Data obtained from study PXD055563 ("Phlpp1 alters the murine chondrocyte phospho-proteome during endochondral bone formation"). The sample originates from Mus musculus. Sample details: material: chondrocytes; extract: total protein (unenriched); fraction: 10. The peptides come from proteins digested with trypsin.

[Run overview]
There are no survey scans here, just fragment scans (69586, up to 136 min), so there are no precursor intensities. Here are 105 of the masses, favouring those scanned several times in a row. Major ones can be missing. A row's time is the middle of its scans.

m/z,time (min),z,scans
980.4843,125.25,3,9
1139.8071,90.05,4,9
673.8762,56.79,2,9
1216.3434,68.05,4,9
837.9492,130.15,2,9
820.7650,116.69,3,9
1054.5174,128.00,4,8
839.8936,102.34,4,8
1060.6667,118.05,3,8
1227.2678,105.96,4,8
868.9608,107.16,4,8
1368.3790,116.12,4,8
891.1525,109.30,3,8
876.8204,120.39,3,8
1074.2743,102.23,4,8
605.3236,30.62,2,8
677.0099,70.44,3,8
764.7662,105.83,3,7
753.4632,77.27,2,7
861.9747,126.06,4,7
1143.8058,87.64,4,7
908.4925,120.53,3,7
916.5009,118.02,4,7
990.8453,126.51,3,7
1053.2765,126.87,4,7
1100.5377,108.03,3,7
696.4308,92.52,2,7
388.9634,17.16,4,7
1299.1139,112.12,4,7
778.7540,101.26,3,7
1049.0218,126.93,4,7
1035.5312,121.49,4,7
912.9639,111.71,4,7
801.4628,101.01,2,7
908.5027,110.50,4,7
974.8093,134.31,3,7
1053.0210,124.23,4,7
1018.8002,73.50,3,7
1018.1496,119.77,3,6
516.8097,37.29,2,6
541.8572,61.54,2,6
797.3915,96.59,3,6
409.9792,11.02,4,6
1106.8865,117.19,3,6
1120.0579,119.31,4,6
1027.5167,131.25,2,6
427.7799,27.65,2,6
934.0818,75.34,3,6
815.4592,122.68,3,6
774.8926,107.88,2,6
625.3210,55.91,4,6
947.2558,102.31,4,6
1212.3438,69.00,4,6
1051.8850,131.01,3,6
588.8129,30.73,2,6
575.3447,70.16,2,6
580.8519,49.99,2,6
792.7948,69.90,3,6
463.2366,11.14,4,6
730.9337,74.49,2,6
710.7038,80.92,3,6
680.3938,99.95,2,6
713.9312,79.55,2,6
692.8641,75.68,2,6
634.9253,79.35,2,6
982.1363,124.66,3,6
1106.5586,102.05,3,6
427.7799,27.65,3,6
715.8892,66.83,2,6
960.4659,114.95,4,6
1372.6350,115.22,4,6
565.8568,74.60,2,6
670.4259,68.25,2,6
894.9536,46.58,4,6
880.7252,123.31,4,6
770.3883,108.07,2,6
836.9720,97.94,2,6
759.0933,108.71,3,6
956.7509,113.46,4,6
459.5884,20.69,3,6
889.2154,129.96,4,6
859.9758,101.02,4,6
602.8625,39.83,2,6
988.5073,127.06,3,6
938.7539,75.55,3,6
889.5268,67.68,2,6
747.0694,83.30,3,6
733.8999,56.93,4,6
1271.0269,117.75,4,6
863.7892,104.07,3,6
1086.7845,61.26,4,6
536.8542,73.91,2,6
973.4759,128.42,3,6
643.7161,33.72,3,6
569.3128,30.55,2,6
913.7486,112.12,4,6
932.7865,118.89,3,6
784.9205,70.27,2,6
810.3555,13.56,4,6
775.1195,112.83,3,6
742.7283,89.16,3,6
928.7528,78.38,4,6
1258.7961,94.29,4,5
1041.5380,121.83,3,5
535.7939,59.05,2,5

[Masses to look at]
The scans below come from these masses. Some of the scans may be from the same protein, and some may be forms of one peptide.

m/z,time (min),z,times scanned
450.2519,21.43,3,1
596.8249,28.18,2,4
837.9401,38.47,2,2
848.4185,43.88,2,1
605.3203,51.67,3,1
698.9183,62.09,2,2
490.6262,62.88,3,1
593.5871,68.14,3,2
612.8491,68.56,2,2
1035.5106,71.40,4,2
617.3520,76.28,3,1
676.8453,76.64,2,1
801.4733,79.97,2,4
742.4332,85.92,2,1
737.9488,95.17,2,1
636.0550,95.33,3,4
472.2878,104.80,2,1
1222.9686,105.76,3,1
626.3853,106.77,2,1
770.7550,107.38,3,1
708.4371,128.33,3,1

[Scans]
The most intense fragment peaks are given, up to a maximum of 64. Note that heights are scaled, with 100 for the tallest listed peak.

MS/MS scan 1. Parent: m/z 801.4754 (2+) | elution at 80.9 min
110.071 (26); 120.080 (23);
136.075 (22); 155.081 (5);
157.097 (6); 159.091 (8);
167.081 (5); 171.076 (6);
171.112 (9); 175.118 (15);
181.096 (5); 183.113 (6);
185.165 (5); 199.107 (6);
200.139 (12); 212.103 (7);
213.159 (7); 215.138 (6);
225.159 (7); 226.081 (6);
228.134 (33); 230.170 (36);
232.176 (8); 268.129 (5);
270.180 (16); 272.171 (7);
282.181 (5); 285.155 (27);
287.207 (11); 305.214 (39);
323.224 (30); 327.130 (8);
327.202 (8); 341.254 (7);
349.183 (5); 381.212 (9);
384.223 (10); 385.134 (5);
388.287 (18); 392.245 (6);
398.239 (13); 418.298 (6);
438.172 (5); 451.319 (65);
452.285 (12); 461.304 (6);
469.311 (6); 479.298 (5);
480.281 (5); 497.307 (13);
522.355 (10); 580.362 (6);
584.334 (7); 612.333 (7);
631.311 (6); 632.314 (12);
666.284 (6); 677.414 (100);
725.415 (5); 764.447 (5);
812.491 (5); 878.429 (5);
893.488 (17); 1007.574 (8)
Peaks accounted for: y1+ +K[TMTpro] at 451.319, y2+ +E at 580.362, y3+ +P at 677.414, y5+ +TD at 893.488, b2+ +LG at 171.112, b3+ +V at 270.180, b4+ +Q at 398.239, b5+ +V at 497.307, b4-NH3+ at 381.212, b5-H2O+ at 479.298, b5-NH3+ at 480.281, a5+ at 469.311, internal GVQ at 285.155, internal VQV at 327.202, internal GVQV at 384.223, cleaved tag at 305.214
Likeliest peptide: LGVQVVITDPEK[TMTpro] (99%)

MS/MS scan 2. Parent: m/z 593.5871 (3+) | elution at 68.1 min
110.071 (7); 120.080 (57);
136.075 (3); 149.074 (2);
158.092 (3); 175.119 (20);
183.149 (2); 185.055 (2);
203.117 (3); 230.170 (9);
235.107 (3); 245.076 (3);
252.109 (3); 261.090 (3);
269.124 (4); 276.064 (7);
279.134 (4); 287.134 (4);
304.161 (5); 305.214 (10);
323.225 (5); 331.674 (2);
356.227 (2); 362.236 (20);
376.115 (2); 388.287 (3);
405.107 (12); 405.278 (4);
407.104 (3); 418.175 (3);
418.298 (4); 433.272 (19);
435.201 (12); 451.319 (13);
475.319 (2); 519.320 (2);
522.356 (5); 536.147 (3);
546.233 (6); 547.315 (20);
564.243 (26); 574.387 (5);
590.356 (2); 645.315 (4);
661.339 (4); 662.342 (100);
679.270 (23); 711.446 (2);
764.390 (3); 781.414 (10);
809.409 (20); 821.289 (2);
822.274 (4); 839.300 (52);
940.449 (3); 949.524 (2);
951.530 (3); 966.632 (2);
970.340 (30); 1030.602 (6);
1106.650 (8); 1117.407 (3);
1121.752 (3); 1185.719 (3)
Peaks accounted for: y1+ +R at 175.119, y2+ +E at 304.161, y3+ +M at 435.201, y4+ +E at 564.243, y5+ +D at 679.270, y6+ +C[Carbamidomethyl] at 839.300, y7+ +M at 970.340, y8+ +F at 1117.407, b1+ +[TMTpro]-G at 362.236, b2+ +A at 433.272, b3+ +N at 547.315, b4+ +D at 662.342, b5+ +F at 809.409, b6+ +M at 940.449, y1-NH3+ at 158.092, y2-NH3+ at 287.134, y3-NH3+ at 418.175, y4-H2O+ at 546.233, y6-H2O+ at 821.289, y6-NH3+ at 822.274, b4-NH3+ at 645.315, a2+ at 405.278, a3+ at 519.320, a5+ at 781.414, internal DE at 245.076, internal EM at 261.090, internal C[Carbamidomethyl]D at 276.064, internal DEM at 376.115, internal C[Carbamidomethyl]DE at 405.107, internal MC[Carbamidomethyl]D at 407.104, internal MC[Carbamidomethyl]DE at 536.147, imm. F at 120.080, cleaved tag at 305.214
Likeliest peptide: [TMTpro]-GANDFMC[Carbamidomethyl]DEMER (99%)

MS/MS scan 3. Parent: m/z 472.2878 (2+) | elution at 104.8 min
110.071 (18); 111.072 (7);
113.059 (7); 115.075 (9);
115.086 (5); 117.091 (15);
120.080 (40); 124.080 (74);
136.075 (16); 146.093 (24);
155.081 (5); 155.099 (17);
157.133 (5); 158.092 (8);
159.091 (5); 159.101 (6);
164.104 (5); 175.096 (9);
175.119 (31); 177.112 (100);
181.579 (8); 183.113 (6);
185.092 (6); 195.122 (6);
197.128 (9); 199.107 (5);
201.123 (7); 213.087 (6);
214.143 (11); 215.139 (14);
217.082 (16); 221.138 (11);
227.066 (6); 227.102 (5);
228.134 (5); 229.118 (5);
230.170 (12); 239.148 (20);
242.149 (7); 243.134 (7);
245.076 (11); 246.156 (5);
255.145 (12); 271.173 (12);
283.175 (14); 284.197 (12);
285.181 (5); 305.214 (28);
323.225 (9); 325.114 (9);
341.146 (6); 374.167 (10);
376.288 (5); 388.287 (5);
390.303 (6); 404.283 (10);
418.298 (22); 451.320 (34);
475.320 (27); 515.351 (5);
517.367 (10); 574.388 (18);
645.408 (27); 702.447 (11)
Peaks accounted for: nothing assigned
Likeliest peptide: unknown

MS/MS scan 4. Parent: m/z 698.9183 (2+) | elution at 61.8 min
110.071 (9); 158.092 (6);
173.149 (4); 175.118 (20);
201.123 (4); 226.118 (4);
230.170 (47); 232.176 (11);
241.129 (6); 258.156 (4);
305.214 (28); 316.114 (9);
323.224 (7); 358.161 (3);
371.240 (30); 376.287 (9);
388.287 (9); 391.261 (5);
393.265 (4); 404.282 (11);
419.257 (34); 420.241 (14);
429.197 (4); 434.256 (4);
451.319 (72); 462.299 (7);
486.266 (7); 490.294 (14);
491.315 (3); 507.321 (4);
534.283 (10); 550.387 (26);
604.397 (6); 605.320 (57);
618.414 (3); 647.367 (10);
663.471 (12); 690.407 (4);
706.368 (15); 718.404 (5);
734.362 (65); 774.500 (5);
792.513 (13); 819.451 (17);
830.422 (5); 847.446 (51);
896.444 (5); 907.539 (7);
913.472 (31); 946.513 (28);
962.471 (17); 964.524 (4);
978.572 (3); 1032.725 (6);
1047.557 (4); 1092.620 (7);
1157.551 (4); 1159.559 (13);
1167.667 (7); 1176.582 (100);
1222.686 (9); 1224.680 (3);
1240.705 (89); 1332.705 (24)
Peaks accounted for: y1+ +K[TMTpro] at 451.319, y2+ +V at 550.387, y3+ +L at 663.471, y4+ +E at 792.513, y5+ +D at 907.539, y6+ +A at 978.572, b1+ +[TMTpro]-N at 419.257, b2+ +A at 490.294, b3+ +D at 605.320, b4+ +E at 734.362, b5+ +L at 847.446, b6+ +V at 946.513, y4-H2O+ at 774.500, b5-NH3+ at 830.422, a1+ at 391.261, a2+ at 462.299, a4+ at 706.368, a5+ at 819.451, precursor-NH3++ at 690.407, internal ADE at 316.114, internal DEL at 358.161, internal ADEL at 429.197, cleaved tag at 305.214
Likeliest peptide: [TMTpro]-NADELVK[TMTpro] (99%)

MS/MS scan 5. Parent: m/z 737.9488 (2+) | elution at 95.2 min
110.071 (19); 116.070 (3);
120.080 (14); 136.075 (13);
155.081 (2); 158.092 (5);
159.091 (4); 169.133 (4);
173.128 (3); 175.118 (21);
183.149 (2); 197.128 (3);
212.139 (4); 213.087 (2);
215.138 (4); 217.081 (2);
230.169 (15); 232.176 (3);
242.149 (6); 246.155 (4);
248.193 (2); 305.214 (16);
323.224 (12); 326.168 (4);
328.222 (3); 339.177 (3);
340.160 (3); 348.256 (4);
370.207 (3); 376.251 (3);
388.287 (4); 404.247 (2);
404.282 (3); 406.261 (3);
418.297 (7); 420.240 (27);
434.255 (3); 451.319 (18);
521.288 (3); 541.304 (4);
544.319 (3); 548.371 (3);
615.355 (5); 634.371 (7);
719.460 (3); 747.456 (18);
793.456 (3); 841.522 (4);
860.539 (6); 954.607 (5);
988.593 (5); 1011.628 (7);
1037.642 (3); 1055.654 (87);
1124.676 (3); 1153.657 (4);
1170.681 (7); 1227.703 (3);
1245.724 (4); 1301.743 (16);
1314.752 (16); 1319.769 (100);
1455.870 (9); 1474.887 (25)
Peaks accounted for: y1+ +R at 175.118, y2+ +A at 246.155, y5+ +GLQ at 544.319, y6+ +A at 615.355, y8+ +LI at 841.522, y9+ +L at 954.607, y10+ +T at 1055.654, b1+ +[TMTpro]-N[Deamidated] at 420.240, b2+ +T at 521.288, b3+ +L at 634.371, b4+ +L at 747.456, b5+ +I at 860.539, b7+ +AG at 988.593, y1-NH3+ at 158.092, y10-H2O+ at 1037.642, a4+ at 719.460, precursor+ at 1474.887, internal IAG at 242.149, internal TLL at 328.222, internal AGLQ at 370.207, cleaved tag at 305.214
Likeliest peptide: [TMTpro]-N[Deamidated]TLLIAGLQAR (99%)

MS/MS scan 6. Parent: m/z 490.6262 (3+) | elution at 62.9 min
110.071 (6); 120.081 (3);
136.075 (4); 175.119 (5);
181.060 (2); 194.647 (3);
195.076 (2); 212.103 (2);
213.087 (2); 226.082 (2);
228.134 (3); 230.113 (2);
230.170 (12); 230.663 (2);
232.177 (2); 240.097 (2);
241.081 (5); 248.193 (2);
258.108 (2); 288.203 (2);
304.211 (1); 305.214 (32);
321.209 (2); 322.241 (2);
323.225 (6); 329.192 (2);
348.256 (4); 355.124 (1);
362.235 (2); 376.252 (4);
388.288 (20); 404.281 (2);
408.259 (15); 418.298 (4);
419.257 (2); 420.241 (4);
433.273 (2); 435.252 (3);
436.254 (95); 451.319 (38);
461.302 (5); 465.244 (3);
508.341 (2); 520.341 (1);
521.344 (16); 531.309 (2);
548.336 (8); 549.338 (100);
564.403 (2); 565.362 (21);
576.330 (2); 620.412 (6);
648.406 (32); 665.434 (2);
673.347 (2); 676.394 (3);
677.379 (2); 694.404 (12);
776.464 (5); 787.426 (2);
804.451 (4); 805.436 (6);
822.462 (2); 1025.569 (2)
Peaks accounted for: y1+ +K[TMTpro] at 451.319, y2+ +N at 565.362, y3+ +E at 694.404, y4+ +Q at 822.462, b1+ +[TMTpro]-M at 436.254, b2+ +I at 549.338, b3+ +V at 648.406, b4+ +Q at 776.464, y2-NH3+ at 548.336, y3-H2O+ at 676.394, y3-NH3+ at 677.379, y4-H2O+ at 804.451, y4-NH3+ at 805.436, a1+ at 408.259, a2+ at 521.344, a3+ at 620.412, internal VQ at 228.134, internal QE-CO at 230.113, internal QE-H2O at 240.097, internal QE at 258.108, cleaved tag at 305.214
Likeliest peptide: [TMTpro]-MIVQENK[TMTpro] (99%)

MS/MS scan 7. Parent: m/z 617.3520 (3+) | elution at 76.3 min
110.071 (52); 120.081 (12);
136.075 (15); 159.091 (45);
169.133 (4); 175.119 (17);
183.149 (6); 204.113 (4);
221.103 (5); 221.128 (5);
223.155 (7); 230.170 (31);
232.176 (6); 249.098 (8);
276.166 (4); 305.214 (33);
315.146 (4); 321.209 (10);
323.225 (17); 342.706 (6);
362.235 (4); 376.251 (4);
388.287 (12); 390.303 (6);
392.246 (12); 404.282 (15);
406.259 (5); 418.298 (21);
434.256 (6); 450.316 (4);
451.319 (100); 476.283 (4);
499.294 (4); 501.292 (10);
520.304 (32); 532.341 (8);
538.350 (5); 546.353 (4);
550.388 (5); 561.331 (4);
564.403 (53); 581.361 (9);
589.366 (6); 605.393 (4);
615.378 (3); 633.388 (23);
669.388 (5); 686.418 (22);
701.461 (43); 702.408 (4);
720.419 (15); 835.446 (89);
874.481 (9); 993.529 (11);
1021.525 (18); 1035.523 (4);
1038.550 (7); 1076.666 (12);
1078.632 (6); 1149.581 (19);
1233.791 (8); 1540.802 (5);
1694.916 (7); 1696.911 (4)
Peaks accounted for: y1+ +K[TMTpro] at 451.319, y2+ +L at 564.403, y3+ +H at 701.461, b1+ +[TMTpro]-S at 392.246, b2+ +Q at 520.304, b3+ +L at 633.388, b4+ +S at 720.419, b5+ +D at 835.446, b6+ +W at 1021.525, b7+ +Q at 1149.581, b3-H2O+ at 615.378, b4-H2O+ at 702.408, a3+ at 605.393, a6+ at 993.529, internal WQ at 315.146, imm. H at 110.071, imm. W at 159.091, cleaved tag at 305.214
Likeliest peptide: [TMTpro]-SQLSDWQHLK[TMTpro] (99%)
Probable second peptide in the scan: [TMTpro]-VQTSEEGMPLSTIR, charge 3, m/z 618.00; its peaks: y1+ at 175.119, y4+ at 476.283, b2+ at 532.341, y5+ at 589.366, y6+ at 686.418, y8+ at 874.481, b7+ at 1035.523

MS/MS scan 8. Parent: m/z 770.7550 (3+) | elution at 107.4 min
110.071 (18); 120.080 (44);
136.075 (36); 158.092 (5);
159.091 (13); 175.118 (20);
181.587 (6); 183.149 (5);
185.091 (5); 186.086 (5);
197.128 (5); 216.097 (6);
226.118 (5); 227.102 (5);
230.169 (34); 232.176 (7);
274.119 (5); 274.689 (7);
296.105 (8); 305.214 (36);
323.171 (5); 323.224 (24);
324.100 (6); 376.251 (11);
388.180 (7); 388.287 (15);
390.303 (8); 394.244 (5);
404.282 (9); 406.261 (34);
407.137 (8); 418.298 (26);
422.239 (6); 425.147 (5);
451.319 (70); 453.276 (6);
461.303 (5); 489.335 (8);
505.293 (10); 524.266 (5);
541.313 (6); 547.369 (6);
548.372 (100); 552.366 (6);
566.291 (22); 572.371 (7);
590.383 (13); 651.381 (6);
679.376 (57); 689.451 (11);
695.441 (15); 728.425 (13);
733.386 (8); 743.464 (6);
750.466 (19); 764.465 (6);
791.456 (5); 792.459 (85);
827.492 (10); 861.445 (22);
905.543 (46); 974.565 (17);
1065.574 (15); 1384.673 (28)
Peaks accounted for: y1+ +K[TMTpro] at 451.319, y2+ +P at 548.372, y2++ at 274.689, y3+ +F at 695.441, b1+ +[TMTpro]-T at 406.261, b2+ +C[Carbamidomethyl] at 566.291, b3+ +L at 679.376, b4+ +L at 792.459, b5+ +I at 905.543, b6+ +C[Carbamidomethyl] at 1065.574, a3+ at 651.381, a4+ at 764.465, internal NA-CO at 158.092, internal NA at 186.086, internal TN at 216.097, internal C[Carbamidomethyl]L at 274.119, internal C[Carbamidomethyl]Y-CO at 296.105, internal C[Carbamidomethyl]Y at 324.100, internal TTNA at 388.180, internal C[Carbamidomethyl]YT-H2O at 407.137, internal C[Carbamidomethyl]YT at 425.147, imm. F at 120.080, imm. Y at 136.075, cleaved tag at 305.214
Likeliest peptide: [TMTpro]-TC[Carbamidomethyl]LLIC[Carbamidomethyl]YTTNAFPK[TMTpro] (99%)

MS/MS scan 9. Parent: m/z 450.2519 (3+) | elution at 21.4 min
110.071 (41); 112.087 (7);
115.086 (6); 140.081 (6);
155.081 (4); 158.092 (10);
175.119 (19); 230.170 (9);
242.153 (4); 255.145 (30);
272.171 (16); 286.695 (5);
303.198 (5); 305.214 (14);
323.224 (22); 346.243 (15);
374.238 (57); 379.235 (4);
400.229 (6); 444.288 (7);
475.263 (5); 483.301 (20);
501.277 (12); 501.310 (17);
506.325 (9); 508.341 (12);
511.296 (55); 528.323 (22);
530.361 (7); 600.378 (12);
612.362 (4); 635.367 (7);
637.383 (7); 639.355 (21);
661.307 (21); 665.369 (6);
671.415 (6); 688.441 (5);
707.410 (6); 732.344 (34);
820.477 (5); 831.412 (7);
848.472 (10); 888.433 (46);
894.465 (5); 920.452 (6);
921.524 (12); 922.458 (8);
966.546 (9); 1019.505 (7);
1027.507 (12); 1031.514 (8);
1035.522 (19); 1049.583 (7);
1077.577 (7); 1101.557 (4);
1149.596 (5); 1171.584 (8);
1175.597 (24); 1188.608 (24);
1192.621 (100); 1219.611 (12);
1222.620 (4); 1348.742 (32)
Peaks accounted for: y1+ +R at 175.119, y2+ +P at 272.171, y3+ +Q at 400.229, y4+ +T at 501.277, y5+ +C[Carbamidomethyl] at 661.307, y6+ +A at 732.344, y7+ +V at 831.412, y8+ +G at 888.433, b4+ at 688.441, b5+ +C[Carbamidomethyl] at 848.472, b6++ +T at 475.263, b7+ +Q at 1077.577, y1-NH3+ at 158.092, y2-NH3+ at 255.145, b2-NH3+ at 501.310, b3-NH3+ at 600.378, b4-NH3+ at 671.415, a5+ at 820.477, a7+ at 1049.583, precursor+ at 1348.742, imm. R-NH3 at 112.087, cleaved tag at 305.214
Likeliest peptide: [TMTpro]-RGVAC[Carbamidomethyl]TQPR (99%)

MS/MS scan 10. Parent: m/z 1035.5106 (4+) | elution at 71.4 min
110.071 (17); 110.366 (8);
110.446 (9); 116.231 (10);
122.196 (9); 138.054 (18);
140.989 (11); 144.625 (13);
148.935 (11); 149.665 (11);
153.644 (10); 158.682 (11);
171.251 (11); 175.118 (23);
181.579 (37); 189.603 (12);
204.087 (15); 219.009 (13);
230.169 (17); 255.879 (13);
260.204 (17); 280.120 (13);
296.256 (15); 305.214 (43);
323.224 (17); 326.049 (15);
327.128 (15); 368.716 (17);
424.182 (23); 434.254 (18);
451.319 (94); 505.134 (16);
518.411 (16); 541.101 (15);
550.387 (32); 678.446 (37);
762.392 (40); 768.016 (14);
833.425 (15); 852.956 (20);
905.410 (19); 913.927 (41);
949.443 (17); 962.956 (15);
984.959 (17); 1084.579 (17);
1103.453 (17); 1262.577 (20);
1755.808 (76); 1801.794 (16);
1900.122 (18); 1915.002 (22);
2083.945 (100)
Peaks accounted for: y1+ +K[TMTpro] at 451.319, y2+ +V at 550.387, y3+ +Q at 678.446, b1+ +[TMTpro]-E at 434.254, b4+ +EAQ at 762.392, b5+ +A at 833.425, b9+ at 1262.577, b13+ at 1755.808, b14++ +A at 913.927, b15++ +A at 949.443, b16++ +A at 984.959, b17+ +D at 2083.945, b14-NH3++ at 905.410, internal PND at 327.128, internal PPND at 424.182, imm. H at 110.071, cleaved tag at 305.214
Likeliest peptide: [TMTpro]-EEAQAGEQDLNHEAAADPAPSPPNDFQNNVQVK[TMTpro] (90%)

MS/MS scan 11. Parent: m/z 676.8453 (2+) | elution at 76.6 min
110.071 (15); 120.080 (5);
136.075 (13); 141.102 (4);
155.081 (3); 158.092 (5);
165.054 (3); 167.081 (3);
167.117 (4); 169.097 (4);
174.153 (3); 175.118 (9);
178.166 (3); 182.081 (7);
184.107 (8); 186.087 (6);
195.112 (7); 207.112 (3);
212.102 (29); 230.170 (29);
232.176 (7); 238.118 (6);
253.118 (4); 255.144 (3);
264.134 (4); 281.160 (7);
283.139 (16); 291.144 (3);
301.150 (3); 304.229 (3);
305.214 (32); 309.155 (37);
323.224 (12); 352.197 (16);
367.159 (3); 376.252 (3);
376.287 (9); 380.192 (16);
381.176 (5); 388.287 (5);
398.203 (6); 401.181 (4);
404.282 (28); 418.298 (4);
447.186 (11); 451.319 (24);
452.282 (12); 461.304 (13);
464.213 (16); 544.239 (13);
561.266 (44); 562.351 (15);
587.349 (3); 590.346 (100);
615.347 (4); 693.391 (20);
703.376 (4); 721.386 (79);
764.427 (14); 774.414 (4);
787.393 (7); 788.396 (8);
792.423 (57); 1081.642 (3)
Peaks accounted for: y1+ +Y at 182.081, y2+ +A at 253.118, y3+ +N at 367.159, y4+ +P at 464.213, y5+ +P at 561.266, b1+ +[TMTpro]-V at 404.282, b2+ +G at 461.304, b3+ +E at 590.346, b4+ +M at 721.386, b5+ +A at 792.423, y4-NH3+ at 447.186, y5-NH3+ at 544.239, b4-H2O+ at 703.376, b5-H2O+ at 774.414, a1+ at 376.287, a3+ at 562.351, a4+ at 693.391, a5+ at 764.427, internal AP-CO at 141.102, internal NA-CO at 158.092, internal PP-CO at 167.117, internal AP at 169.097, internal PN-CO at 184.107, internal NA at 186.087, internal PP at 195.112, internal PN at 212.102, internal PNA at 283.139, internal PPN at 309.155, internal APPN at 380.192, imm. Y at 136.075, cleaved tag at 305.214
Likeliest peptide: [TMTpro]-VGEMAPPNAY (99%)

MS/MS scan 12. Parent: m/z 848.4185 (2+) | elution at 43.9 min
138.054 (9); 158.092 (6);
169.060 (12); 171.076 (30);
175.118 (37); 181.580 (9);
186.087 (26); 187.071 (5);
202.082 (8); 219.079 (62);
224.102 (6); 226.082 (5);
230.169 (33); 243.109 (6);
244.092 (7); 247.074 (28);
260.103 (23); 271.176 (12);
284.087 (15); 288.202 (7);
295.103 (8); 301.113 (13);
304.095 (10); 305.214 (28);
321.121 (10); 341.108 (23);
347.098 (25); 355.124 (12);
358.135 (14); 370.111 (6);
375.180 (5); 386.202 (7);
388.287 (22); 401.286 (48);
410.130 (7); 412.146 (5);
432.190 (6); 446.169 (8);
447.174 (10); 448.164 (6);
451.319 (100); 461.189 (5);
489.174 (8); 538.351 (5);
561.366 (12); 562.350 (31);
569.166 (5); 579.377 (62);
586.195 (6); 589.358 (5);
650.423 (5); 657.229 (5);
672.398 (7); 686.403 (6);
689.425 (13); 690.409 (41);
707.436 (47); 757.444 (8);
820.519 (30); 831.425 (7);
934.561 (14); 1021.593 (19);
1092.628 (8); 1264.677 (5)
Peaks accounted for: y1+ +K[TMTpro] at 451.319, y2+ +Q at 579.377, y3+ +Q at 707.436, y4+ +L at 820.519, y5+ +N at 934.561, y6+ +S at 1021.593, y7+ +A at 1092.628, y9+ +GD at 1264.677, b2+ +DM at 247.074, b3+ +G at 304.095, b5+ +QG at 489.174, y2-H2O+ at 561.366, y2-NH3+ at 562.350, y3-H2O+ at 689.425, y3-NH3+ at 690.409, b6-H2O+ at 586.195, b7-H2O+ at 657.229, a2+ at 219.079, internal GQ-CO at 158.092, internal GQ at 186.087, internal DA at 187.071, internal SN at 202.082, internal GQG at 243.109, internal GDA at 244.092, internal QGD at 301.113, internal GQGD at 358.135, internal ASNL at 386.202, cleaved tag at 305.214
Likeliest peptide: DMGQGDASNLQQK[TMTpro] (99%)

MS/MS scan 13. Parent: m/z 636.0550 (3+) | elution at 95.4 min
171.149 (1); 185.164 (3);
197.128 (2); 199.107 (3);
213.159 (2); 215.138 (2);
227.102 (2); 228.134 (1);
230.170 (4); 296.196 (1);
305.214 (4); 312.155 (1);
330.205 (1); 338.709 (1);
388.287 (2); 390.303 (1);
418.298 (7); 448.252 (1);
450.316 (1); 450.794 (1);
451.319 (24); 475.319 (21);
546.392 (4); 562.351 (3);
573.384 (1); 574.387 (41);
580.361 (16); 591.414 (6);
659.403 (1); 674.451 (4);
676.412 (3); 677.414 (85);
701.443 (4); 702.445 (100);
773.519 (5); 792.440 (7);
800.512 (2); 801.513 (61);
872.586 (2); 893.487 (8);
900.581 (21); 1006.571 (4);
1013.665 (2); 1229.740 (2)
Compared with scan 1, the neutral mass is about 304.21 Da heavier. Recurring here: that scan's y1+, y2+, y3+ and y5+. Shifted by that mass: scan 1's b2+ to 475.319, b3+ to 574.387, b4+ to 702.445, b5+ to 801.513.
Peaks accounted for: y1+ +K[TMTpro] at 451.319, y2+ +E at 580.361, y3+ +P at 677.414, y4+ +D at 792.440, y5+ +T at 893.487, y6+ +I at 1006.571, b1+ +[TMTpro]-L at 418.298, b2+ +G at 475.319, b3+ +V at 574.387, b4+ +Q at 702.445, b5+ +V at 801.513, b6+ +V at 900.581, b7+ +I at 1013.665, b9+ +TD at 1229.740, y2-H2O+ at 562.351, y3-H2O+ at 659.403, y3-H2O++ at 330.205, a1+ at 390.303, a3+ at 546.392, a4+ at 674.451, a5+ at 773.519, a6+ at 872.586, internal VI-CO at 185.164, internal IT-H2O at 197.128, internal PE-CO at 199.107, internal VI at 213.159, internal IT at 215.138, internal PE at 227.102, internal VQ at 228.134, cleaved tag at 305.214
Likeliest peptide: [TMTpro]-LGVQVVITDPEK[TMTpro] (99%)

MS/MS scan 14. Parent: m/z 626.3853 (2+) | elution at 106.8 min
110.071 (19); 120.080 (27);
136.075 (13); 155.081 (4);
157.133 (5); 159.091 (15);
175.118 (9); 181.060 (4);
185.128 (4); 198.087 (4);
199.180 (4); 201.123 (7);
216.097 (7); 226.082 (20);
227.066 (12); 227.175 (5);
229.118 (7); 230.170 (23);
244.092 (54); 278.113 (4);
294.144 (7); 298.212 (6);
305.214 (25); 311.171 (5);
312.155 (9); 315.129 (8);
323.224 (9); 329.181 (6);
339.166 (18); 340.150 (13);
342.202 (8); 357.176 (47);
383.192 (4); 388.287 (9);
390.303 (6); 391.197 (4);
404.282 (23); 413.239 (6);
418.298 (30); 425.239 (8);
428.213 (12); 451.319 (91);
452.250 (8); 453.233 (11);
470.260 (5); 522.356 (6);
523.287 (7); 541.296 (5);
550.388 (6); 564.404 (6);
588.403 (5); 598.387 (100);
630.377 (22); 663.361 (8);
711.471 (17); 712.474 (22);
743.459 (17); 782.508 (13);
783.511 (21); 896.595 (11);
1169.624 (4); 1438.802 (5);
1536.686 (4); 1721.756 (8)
Peaks accounted for: y1+ +K[TMTpro] at 451.319, y2+ +F at 598.387, y3+ +I at 711.471, y4+ +A at 782.508, b2+ +QD at 244.092, b3+ +I at 357.176, b4+ +L at 470.260, b5+ +A at 541.296, b2-H2O+ at 226.082, b2-NH3+ at 227.066, b3-H2O+ at 339.166, b3-NH3+ at 340.150, b4-H2O+ at 452.250, b4-NH3+ at 453.233, b5-H2O+ at 523.287, a2+ at 216.097, a3+ at 329.181, internal LA-CO at 157.133, internal LA at 185.128, internal IL-CO at 199.180, internal DI-CO at 201.123, internal IL at 227.175, internal DI at 229.118, internal ILA at 298.212, internal DIL at 342.202, internal DILA at 413.239, imm. F at 120.080, cleaved tag at 305.214
Likeliest peptide: QDILAIFK[TMTpro] (99%)

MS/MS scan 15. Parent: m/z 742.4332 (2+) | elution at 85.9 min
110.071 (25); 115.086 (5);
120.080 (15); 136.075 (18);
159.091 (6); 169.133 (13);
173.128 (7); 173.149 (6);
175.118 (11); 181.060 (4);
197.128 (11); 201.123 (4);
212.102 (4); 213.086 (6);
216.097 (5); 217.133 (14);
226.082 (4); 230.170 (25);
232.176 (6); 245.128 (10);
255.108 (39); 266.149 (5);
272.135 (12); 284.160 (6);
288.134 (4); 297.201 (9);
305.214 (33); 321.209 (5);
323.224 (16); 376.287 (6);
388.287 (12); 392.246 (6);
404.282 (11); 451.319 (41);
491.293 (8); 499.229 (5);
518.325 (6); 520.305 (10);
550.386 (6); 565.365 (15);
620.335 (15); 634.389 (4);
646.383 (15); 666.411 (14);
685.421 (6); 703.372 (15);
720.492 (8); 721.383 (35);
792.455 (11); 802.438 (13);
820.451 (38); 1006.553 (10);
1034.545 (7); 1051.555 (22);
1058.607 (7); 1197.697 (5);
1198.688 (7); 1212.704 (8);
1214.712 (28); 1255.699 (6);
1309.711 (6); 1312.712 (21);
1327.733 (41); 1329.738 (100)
Peaks accounted for: nothing assigned
Likeliest peptide: none found

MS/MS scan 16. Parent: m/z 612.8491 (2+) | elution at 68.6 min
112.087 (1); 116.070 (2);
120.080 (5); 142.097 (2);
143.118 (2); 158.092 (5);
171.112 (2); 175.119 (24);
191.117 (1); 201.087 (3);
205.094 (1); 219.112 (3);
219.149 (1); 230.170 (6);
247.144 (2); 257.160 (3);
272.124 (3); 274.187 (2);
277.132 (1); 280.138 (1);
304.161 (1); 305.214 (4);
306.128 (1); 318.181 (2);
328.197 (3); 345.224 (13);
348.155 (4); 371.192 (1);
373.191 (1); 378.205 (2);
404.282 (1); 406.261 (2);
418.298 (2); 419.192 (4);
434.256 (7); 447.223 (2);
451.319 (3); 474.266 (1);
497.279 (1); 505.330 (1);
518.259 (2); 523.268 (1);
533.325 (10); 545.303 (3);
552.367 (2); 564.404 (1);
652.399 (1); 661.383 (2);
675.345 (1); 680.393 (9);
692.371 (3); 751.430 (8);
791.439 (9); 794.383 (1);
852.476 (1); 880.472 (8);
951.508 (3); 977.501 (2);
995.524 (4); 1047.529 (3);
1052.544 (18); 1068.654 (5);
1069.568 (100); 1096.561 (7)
Peaks accounted for: y1+ +R at 175.119, y2+ +V at 274.187, y3+ +A at 345.224, y4+ +E at 474.266, y5+ +A at 545.303, y6+ +F at 692.371, y7+ +V at 791.439, b1+ +[TMTpro]-E at 434.256, b2+ +V at 533.325, b3+ +F at 680.393, b4+ +A at 751.430, b5+ +E at 880.472, b6+ +A at 951.508, y1-NH3+ at 158.092, y2-NH3+ at 257.160, y3-NH3+ at 328.197, y6-NH3+ at 675.345, a1+ at 406.261, a2+ at 505.330, a3+ at 652.399, a5+ at 852.476, internal AEA at 272.124, internal VFA at 318.181, internal FAE at 348.155, internal AEAV at 371.192, internal FAEA at 419.192, internal VFAE at 447.223, imm. R-NH3 at 112.087, imm. F at 120.080, cleaved tag at 305.214
Likeliest peptide: [TMTpro]-EVFAEAVR (99%)

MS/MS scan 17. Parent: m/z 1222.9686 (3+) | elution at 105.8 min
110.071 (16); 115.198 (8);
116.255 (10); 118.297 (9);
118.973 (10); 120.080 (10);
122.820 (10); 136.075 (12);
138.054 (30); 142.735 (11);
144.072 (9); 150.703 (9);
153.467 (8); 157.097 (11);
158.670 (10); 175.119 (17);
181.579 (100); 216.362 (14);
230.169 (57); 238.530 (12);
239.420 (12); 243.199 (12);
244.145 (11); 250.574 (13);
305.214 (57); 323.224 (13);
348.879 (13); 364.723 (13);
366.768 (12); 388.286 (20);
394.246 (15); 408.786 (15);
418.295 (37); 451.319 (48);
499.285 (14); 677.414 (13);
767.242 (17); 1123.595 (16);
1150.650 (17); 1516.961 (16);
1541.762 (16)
Peaks accounted for: nothing assigned
Likeliest peptide: not identified

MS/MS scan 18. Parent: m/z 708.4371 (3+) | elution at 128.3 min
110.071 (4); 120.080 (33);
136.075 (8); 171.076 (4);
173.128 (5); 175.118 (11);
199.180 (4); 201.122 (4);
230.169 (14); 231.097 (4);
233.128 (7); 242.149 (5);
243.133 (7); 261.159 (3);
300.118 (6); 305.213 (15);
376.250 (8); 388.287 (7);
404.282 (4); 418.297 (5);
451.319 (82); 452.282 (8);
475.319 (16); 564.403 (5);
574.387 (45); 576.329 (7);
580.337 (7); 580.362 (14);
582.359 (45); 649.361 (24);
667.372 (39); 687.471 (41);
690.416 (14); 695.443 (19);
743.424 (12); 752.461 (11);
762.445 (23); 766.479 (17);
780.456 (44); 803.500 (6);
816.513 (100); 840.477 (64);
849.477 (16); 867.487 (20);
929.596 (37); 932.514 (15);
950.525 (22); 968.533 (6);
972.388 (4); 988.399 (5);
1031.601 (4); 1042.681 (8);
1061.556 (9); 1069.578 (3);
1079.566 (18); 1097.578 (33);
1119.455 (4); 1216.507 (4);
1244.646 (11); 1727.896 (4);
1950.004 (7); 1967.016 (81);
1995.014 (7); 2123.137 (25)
Peaks accounted for: y1+ +K[TMTpro] at 451.319, y2+ +E at 580.362, y3+ +Y at 743.424, y4+ +P at 840.477, b1+ +[TMTpro]-A at 376.250, b2+ +V at 475.319, b3+ +V at 574.387, b4+ +L at 687.471, b5+ +E at 816.513, b6+ +L at 929.596, b7+ +L at 1042.681, imm. Y at 136.075, cleaved tag at 305.213
Likeliest peptide: [TMTpro]-AVVLELLQIPYEK[TMTpro] (98%)

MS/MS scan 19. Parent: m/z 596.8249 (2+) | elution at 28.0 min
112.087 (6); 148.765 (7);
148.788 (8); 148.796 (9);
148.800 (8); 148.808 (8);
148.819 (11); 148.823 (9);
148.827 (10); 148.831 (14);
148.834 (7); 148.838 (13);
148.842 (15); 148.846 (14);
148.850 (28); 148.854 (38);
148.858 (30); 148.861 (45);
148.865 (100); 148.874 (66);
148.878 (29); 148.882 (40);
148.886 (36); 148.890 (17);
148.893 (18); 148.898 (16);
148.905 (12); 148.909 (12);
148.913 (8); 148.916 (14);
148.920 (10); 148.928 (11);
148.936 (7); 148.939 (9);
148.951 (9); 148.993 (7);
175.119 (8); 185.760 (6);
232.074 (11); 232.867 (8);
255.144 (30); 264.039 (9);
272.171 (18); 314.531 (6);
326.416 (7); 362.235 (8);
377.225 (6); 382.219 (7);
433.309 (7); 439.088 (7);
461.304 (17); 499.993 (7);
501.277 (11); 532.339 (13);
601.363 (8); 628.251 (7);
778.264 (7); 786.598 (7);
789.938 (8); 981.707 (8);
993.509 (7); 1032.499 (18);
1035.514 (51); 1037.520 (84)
Compared with scan 9, this peptide measures about 156.10 Da lighter. Recurring here: that scan's y1+, y2+ and y4+. Moved by the same mass: that scan's b4+ to 532.339 (b3+ here).
Peaks accounted for: y1+ +R at 175.119, y2+ +P at 272.171, y4+ +TQ at 501.277, b1+ +[TMTpro]-G at 362.235, b2+ +V at 461.304, b3+ +A at 532.339, y2-NH3+ at 255.144, y3-H2O+ at 382.219, a2+ at 433.309, imm. R-NH3 at 112.087
Likeliest peptide: [TMTpro]-GVAC[Carbamidomethyl]TQPR (90%)

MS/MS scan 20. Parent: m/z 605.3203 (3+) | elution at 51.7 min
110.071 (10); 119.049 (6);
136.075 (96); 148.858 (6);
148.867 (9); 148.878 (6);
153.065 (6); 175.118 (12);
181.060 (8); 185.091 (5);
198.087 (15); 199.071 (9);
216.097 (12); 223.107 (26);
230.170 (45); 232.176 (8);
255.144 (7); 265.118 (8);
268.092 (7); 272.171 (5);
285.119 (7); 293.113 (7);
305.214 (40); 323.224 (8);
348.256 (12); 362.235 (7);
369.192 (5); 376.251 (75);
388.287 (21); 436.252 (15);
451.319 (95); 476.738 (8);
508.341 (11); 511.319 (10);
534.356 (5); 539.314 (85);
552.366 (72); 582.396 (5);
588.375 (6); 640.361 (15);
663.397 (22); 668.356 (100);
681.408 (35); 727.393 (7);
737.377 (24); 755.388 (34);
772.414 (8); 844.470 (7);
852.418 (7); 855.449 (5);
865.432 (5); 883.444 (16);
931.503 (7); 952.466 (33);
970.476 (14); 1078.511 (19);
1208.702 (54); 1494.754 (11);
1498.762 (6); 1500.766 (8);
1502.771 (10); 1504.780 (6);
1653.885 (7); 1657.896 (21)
Peaks accounted for: y1+ +K[TMTpro] at 451.319, y2+ +T at 552.366, y3+ +E at 681.408, y4+ +Y at 844.470, y5+ +S at 931.503, b1+ +[TMTpro]-A at 376.251, b2+ +Y at 539.314, b3+ +E at 668.356, b4+ +S at 755.388, b5+ +Q at 883.444, b6+ +S at 970.476, y2-H2O+ at 534.356, y3-H2O+ at 663.397, b4-H2O+ at 737.377, b5-H2O+ at 865.432, b6-H2O+ at 952.466, a1+ at 348.256, a2+ at 511.319, a3+ at 640.361, a4+ at 727.393, a5+ at 855.449, internal SQ-H2O at 198.087, internal SQ at 216.097, internal YE-CO at 265.118, internal YE at 293.113, imm. Y at 136.075, cleaved tag at 305.214
Likeliest peptide: [TMTpro]-AYESQSYETK[TMTpro] (99%)

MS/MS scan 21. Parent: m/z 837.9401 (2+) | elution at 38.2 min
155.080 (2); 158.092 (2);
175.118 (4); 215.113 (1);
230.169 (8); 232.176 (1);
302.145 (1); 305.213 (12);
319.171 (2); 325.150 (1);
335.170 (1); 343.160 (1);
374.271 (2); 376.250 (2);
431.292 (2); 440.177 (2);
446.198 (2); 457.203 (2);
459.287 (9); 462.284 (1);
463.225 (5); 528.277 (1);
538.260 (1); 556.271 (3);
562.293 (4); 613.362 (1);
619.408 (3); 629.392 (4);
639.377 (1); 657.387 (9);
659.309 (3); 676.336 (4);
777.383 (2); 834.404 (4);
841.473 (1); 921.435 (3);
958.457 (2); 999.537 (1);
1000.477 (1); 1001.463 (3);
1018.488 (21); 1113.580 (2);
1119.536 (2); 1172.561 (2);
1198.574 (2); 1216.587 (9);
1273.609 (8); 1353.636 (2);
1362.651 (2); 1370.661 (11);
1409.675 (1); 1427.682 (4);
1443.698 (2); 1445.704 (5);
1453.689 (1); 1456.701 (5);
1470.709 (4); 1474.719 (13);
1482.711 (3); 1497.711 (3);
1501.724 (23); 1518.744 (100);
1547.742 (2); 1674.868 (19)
Peaks accounted for: y1+ +R at 175.118, y3+ +SG at 319.171, y5+ +GS at 463.225, y6+ +V at 562.293, y7+ +N at 676.336, y8+ +T at 777.383, y9+ +G at 834.404, y10+ +S at 921.435, y11+ +P at 1018.488, y12+ +T at 1119.536, y13+ +P at 1216.587, y14+ +G at 1273.609, b2+ +[TMTpro]-PG at 459.287, b4+ +PT at 657.387, b6+ +PS at 841.473, b8+ +GT at 999.537, b9+ +N at 1113.580, y1-NH3+ at 158.092, y2-NH3+ at 215.113, y3-NH3+ at 302.145, y5-NH3+ at 446.198, y7-NH3+ at 659.309, y11-H2O+ at 1000.477, y11-NH3+ at 1001.463, y13-H2O+ at 1198.574, b4-H2O+ at 639.377, a1+ at 374.271, a2+ at 431.292, a4+ at 629.392, precursor+ at 1674.868, internal TPSG at 343.160, internal PSGTN at 457.203, internal PSGTNV at 556.271, cleaved tag at 305.213
Likeliest peptide: [TMTpro]-PGPTPSGTNVGSSGR (99%)

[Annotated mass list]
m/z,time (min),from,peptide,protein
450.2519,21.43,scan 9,[TMTpro]-RGVAC[Carbamidomethyl]TQPR,Dhx15
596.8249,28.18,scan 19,[TMTpro]-GVAC[Carbamidomethyl]TQPR,Dhx15
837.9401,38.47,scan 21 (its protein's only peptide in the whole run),[TMTpro]-PGPTPSGTNVGSSGR,Sec61b (rests on one peptide)
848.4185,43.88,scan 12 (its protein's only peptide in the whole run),DMGQGDASNLQQK[TMTpro],Slc7a5 (rests on one peptide)
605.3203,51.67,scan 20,[TMTpro]-AYESQSYETK[TMTpro],Sun1
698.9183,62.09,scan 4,[TMTpro]-NADELVK[TMTpro],Tcp1
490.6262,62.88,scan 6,[TMTpro]-MIVQENK[TMTpro],Armc6
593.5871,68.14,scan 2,[TMTpro]-GANDFMC[Carbamidomethyl]DEMER,Tcp1
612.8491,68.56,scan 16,[TMTpro]-EVFAEAVR,Rhog
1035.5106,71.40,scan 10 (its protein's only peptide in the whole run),[TMTpro]-EEAQAGEQDLNHEAAADPAPSPPNDFQNNVQVK[TMTpro],Os9 (rests on one peptide)
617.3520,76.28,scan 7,[TMTpro]-SQLSDWQHLK[TMTpro],Sun1
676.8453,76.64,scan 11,[TMTpro]-VGEMAPPNAY,Ddost
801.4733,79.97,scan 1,LGVQVVITDPEK[TMTpro],Tcp1
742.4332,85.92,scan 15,unknown,-
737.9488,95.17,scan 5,[TMTpro]-N[Deamidated]TLLIAGLQAR,Ddost
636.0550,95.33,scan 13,[TMTpro]-LGVQVVITDPEK[TMTpro],Tcp1
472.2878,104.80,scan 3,unknown,-
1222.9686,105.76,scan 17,unknown,-
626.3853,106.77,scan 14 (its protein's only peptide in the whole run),QDILAIFK[TMTpro],Arfgap3 (rests on one peptide)
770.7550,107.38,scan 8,[TMTpro]-TC[Carbamidomethyl]LLIC[Carbamidomethyl]YTTNAFPK[TMTpro],Rhog
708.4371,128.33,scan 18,[TMTpro]-AVVLELLQIPYEK[TMTpro],Itpr1

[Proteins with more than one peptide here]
- Scans 1, 2, 4 and 13: 3 peptides of T-complex protein 1 subunit alpha (Tcp1, P11983). These scans cover residues 103-109, 248-259 and 379-390 of its 556 residues.
- Scans 5 and 11: 2 peptides of Dolichyl-diphosphooligosaccharide--protein glycosyltransferase 48 kDa subunit (Ddost, O54734). These scans cover residues 225-235 and 301-310 of its 441 residues.
- Scans 7 and 20: 2 peptides of SUN domain-containing protein 1 (Sun1, Q9D666). These scans cover residues 270-279 and 623-632 of its 913 residues.
- Scans 8 and 16: 2 peptides of Rho-related GTP-binding protein RhoG (Rhog, P84096). These scans cover residues 17-30 and 167-174 of its 191 residues.
- Scans 9 and 19: 2 peptides of ATP-dependent RNA helicase DHX15 (Dhx15, O35286). These scans cover residues 186-194 of its 795 residues.